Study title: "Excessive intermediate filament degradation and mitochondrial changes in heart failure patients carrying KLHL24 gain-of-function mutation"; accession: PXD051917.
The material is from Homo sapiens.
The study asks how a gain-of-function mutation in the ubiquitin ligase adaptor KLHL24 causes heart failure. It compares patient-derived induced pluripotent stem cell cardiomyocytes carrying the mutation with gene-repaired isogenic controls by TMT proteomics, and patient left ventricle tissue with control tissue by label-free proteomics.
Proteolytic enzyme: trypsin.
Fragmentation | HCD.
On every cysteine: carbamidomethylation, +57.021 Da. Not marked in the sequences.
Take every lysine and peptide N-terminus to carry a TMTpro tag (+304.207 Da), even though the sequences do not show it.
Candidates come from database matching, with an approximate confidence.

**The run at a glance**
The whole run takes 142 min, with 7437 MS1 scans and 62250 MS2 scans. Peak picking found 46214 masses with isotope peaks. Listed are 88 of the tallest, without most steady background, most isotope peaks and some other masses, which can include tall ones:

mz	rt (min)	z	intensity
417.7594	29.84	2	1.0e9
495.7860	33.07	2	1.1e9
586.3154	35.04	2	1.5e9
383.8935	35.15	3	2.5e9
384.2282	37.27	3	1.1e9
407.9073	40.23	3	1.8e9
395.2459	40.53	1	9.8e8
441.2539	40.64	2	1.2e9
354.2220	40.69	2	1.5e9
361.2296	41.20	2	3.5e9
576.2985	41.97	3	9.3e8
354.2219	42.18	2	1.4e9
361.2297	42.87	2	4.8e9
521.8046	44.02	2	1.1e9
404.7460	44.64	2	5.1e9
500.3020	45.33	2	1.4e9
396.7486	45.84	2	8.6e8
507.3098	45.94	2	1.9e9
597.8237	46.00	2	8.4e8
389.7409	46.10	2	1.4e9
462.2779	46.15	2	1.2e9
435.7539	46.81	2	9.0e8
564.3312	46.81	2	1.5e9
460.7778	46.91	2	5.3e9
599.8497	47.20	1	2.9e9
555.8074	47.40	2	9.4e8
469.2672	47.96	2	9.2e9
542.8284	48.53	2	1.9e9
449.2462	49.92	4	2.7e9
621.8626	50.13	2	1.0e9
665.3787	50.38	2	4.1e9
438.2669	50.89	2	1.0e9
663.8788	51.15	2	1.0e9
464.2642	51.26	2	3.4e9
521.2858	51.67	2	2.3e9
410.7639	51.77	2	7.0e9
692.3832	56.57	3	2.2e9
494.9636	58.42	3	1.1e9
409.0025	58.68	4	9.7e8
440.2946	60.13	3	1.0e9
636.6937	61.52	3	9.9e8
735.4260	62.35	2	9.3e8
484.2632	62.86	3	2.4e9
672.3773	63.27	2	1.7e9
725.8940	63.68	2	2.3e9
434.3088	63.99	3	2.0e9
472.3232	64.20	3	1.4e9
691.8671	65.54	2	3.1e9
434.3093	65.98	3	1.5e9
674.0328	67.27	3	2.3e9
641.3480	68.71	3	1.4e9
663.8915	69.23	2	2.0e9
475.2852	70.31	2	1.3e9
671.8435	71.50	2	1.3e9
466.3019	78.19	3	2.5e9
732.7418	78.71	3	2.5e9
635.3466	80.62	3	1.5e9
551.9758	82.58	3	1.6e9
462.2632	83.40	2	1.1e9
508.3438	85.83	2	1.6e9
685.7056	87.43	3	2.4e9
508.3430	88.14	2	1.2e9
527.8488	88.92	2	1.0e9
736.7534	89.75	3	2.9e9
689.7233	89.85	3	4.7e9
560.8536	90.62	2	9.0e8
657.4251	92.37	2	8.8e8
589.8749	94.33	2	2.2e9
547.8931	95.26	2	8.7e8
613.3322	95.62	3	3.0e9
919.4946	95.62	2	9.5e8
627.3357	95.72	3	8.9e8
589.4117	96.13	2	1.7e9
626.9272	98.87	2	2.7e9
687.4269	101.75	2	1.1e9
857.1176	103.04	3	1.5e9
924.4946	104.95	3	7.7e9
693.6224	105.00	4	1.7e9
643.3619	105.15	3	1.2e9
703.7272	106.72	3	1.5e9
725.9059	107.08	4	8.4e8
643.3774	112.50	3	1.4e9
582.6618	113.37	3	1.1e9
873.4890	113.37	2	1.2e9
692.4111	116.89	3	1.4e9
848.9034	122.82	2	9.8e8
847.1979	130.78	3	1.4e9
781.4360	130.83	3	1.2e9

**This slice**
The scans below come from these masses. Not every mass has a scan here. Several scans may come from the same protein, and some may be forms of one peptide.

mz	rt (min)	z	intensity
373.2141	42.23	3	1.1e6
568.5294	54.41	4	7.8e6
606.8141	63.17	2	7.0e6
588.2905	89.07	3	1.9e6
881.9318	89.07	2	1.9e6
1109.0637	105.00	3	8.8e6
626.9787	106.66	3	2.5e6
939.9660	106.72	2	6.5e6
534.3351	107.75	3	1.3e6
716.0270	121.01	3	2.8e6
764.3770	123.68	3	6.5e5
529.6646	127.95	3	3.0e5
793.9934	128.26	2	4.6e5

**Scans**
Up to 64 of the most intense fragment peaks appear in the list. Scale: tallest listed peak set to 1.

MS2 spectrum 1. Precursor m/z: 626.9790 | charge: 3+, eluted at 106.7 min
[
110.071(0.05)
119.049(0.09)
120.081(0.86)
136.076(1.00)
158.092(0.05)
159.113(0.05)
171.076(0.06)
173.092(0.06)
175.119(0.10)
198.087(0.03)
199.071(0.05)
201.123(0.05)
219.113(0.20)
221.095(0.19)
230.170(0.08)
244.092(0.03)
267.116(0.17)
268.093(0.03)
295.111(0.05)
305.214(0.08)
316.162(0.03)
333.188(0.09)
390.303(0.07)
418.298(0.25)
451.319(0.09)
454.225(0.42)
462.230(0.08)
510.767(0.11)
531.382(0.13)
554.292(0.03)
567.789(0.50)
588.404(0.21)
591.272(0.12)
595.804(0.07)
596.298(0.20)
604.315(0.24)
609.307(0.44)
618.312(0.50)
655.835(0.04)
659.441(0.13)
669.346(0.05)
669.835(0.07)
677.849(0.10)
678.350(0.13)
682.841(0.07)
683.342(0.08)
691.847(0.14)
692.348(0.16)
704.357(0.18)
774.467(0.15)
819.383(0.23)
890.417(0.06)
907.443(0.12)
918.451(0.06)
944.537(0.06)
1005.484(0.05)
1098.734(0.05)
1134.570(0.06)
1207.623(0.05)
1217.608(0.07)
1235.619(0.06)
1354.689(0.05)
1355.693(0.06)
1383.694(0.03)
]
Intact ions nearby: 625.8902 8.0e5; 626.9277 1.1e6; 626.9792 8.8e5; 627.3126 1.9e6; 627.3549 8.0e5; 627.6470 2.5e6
Matches:
* RDESDINTFIYMA, probability 0.99
Source protein: Cullin-5 (CUL5, Q93034)
Assigned peaks: 136.08 is immonium Y; 120.08 is immonium F; 567.79 is b7++; 618.31 is b8++; 609.31 is b8-H2O++; 454.23 is b5++; 221.10 is y2; 267.12 is internal YM-CO; 692.35 is b9++ isotope; 691.85 is b9++; 907.44 is b5; 510.77 is b6++; 683.34 is b9-H2O++ isotope; 305.21 is intact tag; 1217.61 is b8-H2O; 682.84 is b9-H2O++; 1235.62 is b8; 1134.57 is b7; 890.42 is b5-NH3; 1207.62 is a8; 295.11 is internal YM
Probably mixed in: ILGADTSVDLEETGR (3+), giving 175.12 is y1; 333.19 is y3; 462.23 is y4; 531.38 is b2; 588.40 is b3; 591.27 is y5; 659.44 is b4; 704.36 is y6; 774.47 is b5; 819.38 is y7; 918.45 is y8; 1005.48 is y9

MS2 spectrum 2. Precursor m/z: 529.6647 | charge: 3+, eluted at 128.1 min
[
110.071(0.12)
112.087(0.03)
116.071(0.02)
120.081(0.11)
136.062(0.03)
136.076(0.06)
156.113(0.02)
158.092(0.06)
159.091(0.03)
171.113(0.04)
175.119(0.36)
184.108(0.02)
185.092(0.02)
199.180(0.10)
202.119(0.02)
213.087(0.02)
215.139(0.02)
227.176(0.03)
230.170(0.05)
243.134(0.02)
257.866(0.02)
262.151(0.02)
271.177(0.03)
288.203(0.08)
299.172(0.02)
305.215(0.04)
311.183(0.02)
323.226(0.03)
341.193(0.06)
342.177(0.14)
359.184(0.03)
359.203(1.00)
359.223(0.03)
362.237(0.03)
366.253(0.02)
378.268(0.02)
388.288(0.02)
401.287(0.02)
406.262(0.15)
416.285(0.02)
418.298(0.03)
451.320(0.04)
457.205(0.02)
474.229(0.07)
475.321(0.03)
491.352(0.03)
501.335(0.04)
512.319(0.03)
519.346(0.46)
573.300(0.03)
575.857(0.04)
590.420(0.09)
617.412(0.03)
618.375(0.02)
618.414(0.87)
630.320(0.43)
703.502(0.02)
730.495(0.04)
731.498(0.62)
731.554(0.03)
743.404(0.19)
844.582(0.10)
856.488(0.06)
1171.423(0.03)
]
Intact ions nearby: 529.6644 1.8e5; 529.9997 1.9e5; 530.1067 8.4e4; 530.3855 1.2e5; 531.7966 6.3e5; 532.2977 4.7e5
Matches:
* TLVLLLGVDPSR, probability 0.99
Source protein: Serine/threonine-protein kinase mTOR (MTOR, P42345)
Assigned peaks: 359.20 is y3; 618.41 is b3; 731.50 is b4; 519.35 is b2; 630.32 is y6; 175.12 is y1; 743.40 is y7; 406.26 is b1; 342.18 is y3-NH3; 199.18 is internal LL-CO; 844.58 is b5; 590.42 is a3; 474.23 is y4; 341.19 is y3-H2O; 158.09 is y1-NH3; 856.49 is y8; 501.34 is b2-H2O; 305.22 is intact tag; 171.11 is internal LG; 491.35 is a2; 573.30 is y5; 227.18 is internal LL; 112.09 is immonium R-NH3; 703.50 is a4; 262.15 is y2; 378.27 is a1; 213.09 is internal DP; 185.09 is internal PS; 457.21 is y4-NH3

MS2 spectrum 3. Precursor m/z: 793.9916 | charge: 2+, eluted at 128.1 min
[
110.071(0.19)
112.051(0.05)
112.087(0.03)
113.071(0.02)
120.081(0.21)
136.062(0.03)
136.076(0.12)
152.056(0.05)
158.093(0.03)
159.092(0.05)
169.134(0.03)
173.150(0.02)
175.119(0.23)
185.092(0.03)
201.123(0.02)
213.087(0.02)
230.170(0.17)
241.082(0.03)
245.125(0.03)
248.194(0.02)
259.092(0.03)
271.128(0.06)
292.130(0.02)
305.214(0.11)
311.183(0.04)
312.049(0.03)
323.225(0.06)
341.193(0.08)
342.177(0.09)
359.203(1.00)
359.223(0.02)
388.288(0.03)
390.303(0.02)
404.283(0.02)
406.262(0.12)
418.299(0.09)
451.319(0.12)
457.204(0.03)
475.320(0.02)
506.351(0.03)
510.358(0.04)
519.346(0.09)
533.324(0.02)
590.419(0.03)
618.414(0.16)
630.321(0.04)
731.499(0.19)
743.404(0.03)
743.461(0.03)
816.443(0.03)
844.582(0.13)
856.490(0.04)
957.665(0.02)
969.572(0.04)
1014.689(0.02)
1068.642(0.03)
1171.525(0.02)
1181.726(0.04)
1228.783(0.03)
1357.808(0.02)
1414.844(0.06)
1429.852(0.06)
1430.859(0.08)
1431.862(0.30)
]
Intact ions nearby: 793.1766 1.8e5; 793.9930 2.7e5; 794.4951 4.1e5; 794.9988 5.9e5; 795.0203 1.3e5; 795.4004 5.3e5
Same neutral mass as scan 2, in a different charge state and at about the same time. The peaks in common include that scan's b3, b4, b5, y1, y3, y6, y7 and y8.
Matches:
* TLVLLLGVDPSR, probability 0.99
Source protein: Serine/threonine-protein kinase mTOR (MTOR, P42345)
Assigned peaks: 359.20 is y3; 175.12 is y1; 731.50 is b4; 618.41 is b3; 844.58 is b5; 406.26 is b1; 305.21 is intact tag; 342.18 is y3-NH3; 519.35 is b2; 341.19 is y3-H2O; 856.49 is y8; 1181.73 is y11; 630.32 is y6; 969.57 is y9; 158.09 is y1-NH3; 245.13 is y2-NH3; 185.09 is internal PS; 743.40 is y7; 1228.78 is b9; 590.42 is a3; 457.20 is y4-NH3; 112.09 is immonium R-NH3; 1068.64 is y10; 213.09 is internal DP; 957.67 is b6; 1014.69 is b7

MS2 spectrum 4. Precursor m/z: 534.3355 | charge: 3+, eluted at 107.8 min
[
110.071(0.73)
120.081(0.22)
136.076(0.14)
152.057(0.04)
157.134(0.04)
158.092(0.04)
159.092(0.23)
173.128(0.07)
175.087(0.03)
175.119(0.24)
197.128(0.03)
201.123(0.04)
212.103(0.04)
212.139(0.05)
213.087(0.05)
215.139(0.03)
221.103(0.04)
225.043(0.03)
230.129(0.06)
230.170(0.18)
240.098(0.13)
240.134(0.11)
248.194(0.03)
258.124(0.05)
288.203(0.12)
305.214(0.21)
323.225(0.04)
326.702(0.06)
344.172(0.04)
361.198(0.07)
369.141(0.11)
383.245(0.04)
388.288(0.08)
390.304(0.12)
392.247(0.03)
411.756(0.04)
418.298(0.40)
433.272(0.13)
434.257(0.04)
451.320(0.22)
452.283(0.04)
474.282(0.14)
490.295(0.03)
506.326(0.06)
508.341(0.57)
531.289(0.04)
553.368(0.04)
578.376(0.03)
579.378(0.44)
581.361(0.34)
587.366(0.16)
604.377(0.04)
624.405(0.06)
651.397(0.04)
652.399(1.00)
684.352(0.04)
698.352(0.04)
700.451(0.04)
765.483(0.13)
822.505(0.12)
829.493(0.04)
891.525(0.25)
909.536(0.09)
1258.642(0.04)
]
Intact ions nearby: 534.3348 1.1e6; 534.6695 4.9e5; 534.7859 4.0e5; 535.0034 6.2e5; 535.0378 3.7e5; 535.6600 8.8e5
Matches:
* LYAIGSLAGK, probability 0.99
Source protein: Kelch-like protein 21 (KLHL21, Q9UJP4)
Assigned peaks: 652.40 is b3; 508.34 is y2; 579.38 is y3; 418.30 is b1; 581.36 is b2; 891.53 is b6-H2O; 451.32 is y1; 305.21 is intact tag; 136.08 is immonium Y; 765.48 is b4; 390.30 is a1; 822.51 is b5; 909.54 is b6; 173.13 is internal SL-CO; 624.41 is a3; 553.37 is a2; 201.12 is internal SL

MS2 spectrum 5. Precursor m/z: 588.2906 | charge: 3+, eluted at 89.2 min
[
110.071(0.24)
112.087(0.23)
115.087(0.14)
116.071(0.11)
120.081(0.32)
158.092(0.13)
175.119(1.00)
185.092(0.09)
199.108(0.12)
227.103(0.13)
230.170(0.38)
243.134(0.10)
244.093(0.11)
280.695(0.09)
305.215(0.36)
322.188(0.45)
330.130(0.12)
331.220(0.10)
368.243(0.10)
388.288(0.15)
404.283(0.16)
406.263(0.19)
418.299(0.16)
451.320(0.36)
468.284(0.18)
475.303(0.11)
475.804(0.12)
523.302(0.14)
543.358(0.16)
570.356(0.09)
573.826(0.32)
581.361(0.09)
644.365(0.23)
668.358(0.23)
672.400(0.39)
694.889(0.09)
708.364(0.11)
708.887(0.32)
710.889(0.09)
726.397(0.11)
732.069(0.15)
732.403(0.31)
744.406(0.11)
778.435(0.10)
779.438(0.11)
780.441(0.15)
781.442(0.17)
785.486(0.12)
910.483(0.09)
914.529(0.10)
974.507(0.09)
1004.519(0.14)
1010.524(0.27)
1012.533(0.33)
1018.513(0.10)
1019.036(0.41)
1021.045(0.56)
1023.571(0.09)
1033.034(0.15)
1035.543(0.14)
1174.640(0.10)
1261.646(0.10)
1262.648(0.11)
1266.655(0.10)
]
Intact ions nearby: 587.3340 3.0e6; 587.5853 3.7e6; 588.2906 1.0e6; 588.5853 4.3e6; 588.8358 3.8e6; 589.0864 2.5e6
Matches:
* TFDTNGDGTIDFR, probability 0.90
Source protein: Hippocalcin-like protein 1 (HPCAL1, P37235)
Assigned peaks: 175.12 is y1; 322.19 is y2; 305.22 is intact tag; 120.08 is immonium F; 668.36 is b3; 112.09 is immonium R-NH3; 406.26 is b1; 158.09 is y1-NH3; 708.36 is y6

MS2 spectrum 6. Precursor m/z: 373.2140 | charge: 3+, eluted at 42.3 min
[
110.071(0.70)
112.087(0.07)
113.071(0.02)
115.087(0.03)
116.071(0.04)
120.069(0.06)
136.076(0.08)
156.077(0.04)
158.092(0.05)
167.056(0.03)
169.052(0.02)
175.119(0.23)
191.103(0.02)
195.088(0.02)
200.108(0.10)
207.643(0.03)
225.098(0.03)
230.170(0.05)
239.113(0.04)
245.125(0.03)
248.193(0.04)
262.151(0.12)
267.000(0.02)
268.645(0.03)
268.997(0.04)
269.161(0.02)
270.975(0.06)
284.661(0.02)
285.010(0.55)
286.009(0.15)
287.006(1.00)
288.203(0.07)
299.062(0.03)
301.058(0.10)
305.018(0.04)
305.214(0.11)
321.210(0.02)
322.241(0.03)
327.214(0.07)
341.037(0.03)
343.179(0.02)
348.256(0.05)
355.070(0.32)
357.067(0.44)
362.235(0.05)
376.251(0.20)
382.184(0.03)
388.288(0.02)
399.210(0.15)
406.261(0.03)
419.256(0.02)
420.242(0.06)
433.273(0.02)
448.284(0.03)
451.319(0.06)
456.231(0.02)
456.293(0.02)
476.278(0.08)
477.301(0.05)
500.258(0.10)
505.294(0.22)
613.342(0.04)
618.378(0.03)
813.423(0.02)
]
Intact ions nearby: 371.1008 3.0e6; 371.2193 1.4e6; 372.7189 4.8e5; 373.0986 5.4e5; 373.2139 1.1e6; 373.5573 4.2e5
Matches:
* AELTHSR, probability 0.99
Source protein: Ninein (NIN, Q8N4C6)
Assigned peaks: 110.07 is immonium H; 175.12 is y1; 505.29 is b2; 376.25 is b1; 399.21 is y3; 262.15 is y2; 305.21 is intact tag; 200.11 is y3++; 500.26 is y4; 112.09 is immonium R-NH3; 477.30 is a2; 158.09 is y1-NH3; 348.26 is a1; 613.34 is y5; 618.38 is b3; 245.13 is y2-NH3; 382.18 is y3-NH3; 191.10 is y3-H2O++

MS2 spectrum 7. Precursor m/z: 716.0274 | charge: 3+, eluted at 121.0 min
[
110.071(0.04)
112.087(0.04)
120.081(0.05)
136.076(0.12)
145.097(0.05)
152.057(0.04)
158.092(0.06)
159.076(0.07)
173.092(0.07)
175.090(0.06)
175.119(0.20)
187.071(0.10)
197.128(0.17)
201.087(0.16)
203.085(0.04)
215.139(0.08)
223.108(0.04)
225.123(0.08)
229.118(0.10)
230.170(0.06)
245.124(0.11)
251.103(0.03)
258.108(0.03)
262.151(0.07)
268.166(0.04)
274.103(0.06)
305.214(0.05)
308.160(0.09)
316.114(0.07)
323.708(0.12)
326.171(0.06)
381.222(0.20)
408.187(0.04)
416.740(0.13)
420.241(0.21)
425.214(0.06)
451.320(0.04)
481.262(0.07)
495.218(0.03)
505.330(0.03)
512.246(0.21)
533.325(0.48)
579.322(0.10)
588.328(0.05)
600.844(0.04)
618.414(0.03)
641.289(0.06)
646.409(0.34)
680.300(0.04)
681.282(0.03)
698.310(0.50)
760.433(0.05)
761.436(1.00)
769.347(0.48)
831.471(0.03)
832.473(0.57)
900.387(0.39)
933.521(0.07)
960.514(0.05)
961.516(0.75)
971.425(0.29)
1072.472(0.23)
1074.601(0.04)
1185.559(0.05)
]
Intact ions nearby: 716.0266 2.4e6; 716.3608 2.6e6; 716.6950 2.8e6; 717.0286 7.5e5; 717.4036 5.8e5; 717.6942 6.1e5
Matches:
* DLLDAELTAMAGESYSR, probability 0.99
Source protein: Serine/threonine-protein kinase mTOR (MTOR, P42345)
Assigned peaks: 761.44 is b4; 961.52 is b6; 832.47 is b5; 698.31 is y6; 533.33 is b2; 769.35 is y7; 900.39 is y8; 646.41 is b3; 971.43 is y9; 1072.47 is y10; 512.25 is y4; 420.24 is b1; 175.12 is y1; 197.13 is internal LT-H2O; 201.09 is internal AE; 136.08 is immonium Y; 245.12 is y2-NH3; 229.12 is internal LD; 187.07 is internal DA; 215.14 is internal LT; 316.11 is internal DAE; 173.09 is internal TA; 933.52 is a6; 159.08 is internal DA-CO; 262.15 is y2; 641.29 is y5; 425.21 is y3; 158.09 is y1-NH3; 175.09 is internal AM-CO; 274.10 is internal GES; 145.10 is internal TA-CO; 1185.56 is y11; 305.21 is intact tag; 408.19 is y3-NH3; 203.09 is internal AM; 1074.60 is b7; 223.11 is internal SY-CO; 112.09 is immonium R-NH3; 680.30 is y6-H2O; 251.10 is internal SY; 505.33 is a2; 618.41 is a3; 258.11 is internal AGE; 495.22 is y4-NH3; 681.28 is y6-NH3

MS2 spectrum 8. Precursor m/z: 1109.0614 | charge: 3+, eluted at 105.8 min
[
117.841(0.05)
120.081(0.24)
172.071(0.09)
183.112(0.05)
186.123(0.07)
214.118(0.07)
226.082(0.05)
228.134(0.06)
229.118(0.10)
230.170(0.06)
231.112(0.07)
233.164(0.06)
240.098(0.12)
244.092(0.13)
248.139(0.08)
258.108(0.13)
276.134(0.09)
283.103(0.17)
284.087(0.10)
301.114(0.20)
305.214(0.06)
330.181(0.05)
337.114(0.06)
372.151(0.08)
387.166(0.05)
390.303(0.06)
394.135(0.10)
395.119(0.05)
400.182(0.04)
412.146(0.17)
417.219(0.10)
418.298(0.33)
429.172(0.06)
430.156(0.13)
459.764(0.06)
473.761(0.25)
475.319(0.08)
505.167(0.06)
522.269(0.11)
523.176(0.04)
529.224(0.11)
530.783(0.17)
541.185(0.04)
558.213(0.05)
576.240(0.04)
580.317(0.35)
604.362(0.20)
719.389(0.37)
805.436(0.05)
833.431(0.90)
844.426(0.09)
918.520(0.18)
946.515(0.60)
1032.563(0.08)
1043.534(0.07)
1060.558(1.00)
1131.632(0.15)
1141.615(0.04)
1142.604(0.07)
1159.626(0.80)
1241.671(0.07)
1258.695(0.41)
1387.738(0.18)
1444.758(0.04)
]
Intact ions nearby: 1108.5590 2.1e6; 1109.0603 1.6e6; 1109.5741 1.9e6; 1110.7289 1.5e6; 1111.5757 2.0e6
Matches: unidentified

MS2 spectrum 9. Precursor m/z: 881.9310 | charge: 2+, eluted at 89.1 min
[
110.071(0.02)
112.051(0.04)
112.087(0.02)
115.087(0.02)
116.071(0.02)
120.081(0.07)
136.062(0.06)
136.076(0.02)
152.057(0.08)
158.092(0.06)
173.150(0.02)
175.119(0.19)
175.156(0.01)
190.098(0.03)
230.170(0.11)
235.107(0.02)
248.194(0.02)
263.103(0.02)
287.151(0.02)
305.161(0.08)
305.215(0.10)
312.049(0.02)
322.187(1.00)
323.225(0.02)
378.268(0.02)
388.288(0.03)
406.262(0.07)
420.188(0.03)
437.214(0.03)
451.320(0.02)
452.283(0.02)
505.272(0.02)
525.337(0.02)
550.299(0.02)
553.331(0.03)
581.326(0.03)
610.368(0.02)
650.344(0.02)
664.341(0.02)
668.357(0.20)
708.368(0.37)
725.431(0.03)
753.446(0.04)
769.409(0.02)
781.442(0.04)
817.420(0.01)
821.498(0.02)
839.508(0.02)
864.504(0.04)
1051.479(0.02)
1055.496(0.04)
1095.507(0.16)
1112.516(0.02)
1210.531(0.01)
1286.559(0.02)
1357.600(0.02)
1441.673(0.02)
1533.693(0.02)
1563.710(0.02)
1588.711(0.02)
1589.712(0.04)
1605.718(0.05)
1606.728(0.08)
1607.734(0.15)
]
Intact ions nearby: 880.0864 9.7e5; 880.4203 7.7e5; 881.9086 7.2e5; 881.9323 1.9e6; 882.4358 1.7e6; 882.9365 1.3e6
The same neutral mass as scan 5, in a different charge state and at about the same time. Shared peaks include that scan's b1, b3, y1, y2 and y6.
Matches:
* TFDTNGDGTIDFR, probability 0.99
Source protein: Hippocalcin-like protein 1 (HPCAL1, P37235)
Assigned peaks: 322.19 is y2; 708.37 is y6; 668.36 is b3; 175.12 is y1; 1095.51 is y10; 305.22 is intact tag; 305.16 is y2-NH3; 406.26 is b1; 120.08 is immonium F; 158.09 is y1-NH3; 1055.50 is b7; 553.33 is b2; 420.19 is y3-NH3; 437.21 is y3; 650.34 is b3-H2O; 112.09 is immonium R-NH3; 235.11 is internal FD-CO; 769.41 is b4; 1441.67 is b11; 378.27 is a1; 1357.60 is y12; 263.10 is internal FD; 550.30 is y4; 1112.52 is b8; 525.34 is a2; 1210.53 is y11

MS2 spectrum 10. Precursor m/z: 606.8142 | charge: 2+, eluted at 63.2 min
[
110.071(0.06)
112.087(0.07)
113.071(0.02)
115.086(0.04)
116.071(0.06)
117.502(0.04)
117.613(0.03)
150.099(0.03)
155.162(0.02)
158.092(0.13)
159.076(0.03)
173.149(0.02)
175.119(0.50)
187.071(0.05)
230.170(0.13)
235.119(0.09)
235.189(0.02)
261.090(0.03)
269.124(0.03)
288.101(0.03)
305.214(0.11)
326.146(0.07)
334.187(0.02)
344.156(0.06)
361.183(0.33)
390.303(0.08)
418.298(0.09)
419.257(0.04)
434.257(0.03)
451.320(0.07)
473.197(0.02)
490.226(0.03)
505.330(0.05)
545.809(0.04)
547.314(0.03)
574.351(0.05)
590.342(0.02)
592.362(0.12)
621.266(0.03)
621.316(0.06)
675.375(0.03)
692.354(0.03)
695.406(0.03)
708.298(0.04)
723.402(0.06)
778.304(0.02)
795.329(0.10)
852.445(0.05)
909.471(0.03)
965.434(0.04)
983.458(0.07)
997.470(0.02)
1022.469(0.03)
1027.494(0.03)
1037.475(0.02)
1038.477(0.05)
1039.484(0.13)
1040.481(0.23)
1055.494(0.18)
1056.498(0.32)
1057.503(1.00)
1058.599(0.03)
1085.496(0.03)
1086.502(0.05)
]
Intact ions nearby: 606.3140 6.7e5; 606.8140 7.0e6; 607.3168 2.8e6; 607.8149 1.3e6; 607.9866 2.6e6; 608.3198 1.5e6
Matches:
* ISSMEGER, probability 0.99
Source protein: Serine/threonine-protein kinase mTOR (MTOR, P42345)
Assigned peaks: 175.12 is y1; 361.18 is y3; 158.09 is y1-NH3; 592.36 is b3; 305.21 is intact tag; 795.33 is y7; 418.30 is b1; 390.30 is a1; 112.09 is immonium R-NH3; 344.16 is y3-NH3; 723.40 is b4; 852.45 is b5; 574.35 is b3-H2O; 505.33 is b2; 708.30 is y6; 490.23 is y4; 621.27 is y5; 695.41 is a4; 909.47 is b6; 473.20 is y4-NH3; 778.30 is y7-NH3

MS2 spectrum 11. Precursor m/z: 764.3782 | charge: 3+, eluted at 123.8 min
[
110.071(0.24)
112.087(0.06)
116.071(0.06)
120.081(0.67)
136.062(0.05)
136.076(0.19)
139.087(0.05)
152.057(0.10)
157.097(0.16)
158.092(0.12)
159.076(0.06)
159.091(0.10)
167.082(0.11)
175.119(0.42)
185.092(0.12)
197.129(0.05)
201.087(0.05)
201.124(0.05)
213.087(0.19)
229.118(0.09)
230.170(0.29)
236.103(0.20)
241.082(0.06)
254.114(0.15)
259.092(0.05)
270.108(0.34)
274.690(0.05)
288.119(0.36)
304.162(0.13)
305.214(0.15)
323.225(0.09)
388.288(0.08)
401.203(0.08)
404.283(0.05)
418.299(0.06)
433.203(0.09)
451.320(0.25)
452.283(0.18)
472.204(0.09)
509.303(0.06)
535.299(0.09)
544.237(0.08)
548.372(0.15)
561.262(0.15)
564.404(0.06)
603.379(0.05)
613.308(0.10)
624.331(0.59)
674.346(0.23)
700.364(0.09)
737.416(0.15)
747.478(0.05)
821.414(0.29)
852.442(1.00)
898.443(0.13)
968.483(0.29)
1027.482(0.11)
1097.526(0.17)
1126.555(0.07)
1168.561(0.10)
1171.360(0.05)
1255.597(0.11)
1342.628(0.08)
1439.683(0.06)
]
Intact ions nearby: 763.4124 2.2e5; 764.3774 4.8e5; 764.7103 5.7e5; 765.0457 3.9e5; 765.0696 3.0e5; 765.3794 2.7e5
Matches:
* FGDLDPSSAEFFLQEER, probability 0.99
Source protein: Ninein (NIN, Q8N4C6)
Assigned peaks: 852.44 is b5; 120.08 is immonium F; 624.33 is b3; 175.12 is y1; 288.12 is internal SAE; 270.11 is internal SAE-H2O; 968.48 is y7; 821.41 is y6; 674.35 is y5; 213.09 is internal DP; 452.28 is b1; 1097.53 is y8; 157.10 is internal PS-CO; 305.21 is intact tag; 561.26 is y4; 737.42 is b4; 304.16 is y2; 158.09 is y1-NH3; 185.09 is internal PS; 1255.60 is y10; 167.08 is internal PS-H2O; 1168.56 is y9; 433.20 is y3; 229.12 is internal DL; 472.20 is internal PSSAE; 544.24 is y4-NH3; 1342.63 is y11; 159.08 is internal SA; 509.30 is b2; 241.08 is internal EE-H2O; 112.09 is immonium R-NH3; 1439.68 is y12; 201.09 is internal AE; 201.12 is internal DL-CO; 259.09 is internal EE

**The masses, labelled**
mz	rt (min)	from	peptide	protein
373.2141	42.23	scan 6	AELTHSR	NIN
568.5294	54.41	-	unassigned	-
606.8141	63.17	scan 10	ISSMEGER	MTOR
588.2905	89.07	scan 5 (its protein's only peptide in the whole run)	TFDTNGDGTIDFR	HPCAL1 (rests on one peptide)
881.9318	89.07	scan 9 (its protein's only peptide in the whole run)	TFDTNGDGTIDFR	HPCAL1 (rests on one peptide)
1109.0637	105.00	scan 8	unassigned	-
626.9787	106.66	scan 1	RDESDINTFIYMA	CUL5
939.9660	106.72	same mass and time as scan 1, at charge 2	RDESDINTFIYMA	CUL5
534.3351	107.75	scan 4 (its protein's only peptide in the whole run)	LYAIGSLAGK	KLHL21 (rests on one peptide)
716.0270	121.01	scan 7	DLLDAELTAMAGESYSR	MTOR
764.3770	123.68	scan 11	FGDLDPSSAEFFLQEER	NIN
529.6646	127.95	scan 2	TLVLLLGVDPSR	MTOR
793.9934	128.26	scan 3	TLVLLLGVDPSR	MTOR

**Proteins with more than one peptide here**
- Scans 2, 3, 7 and 10: 3 peptides of Serine/threonine-protein kinase mTOR (MTOR, P42345). These scans cover residues 274-281, 1569-1585 and 1672-1683 of its 2549 residues.
- Scans 6 and 11: 2 peptides of Ninein (NIN, Q8N4C6). These scans cover residues 516-532 and 1868-1874 of its 2090 residues.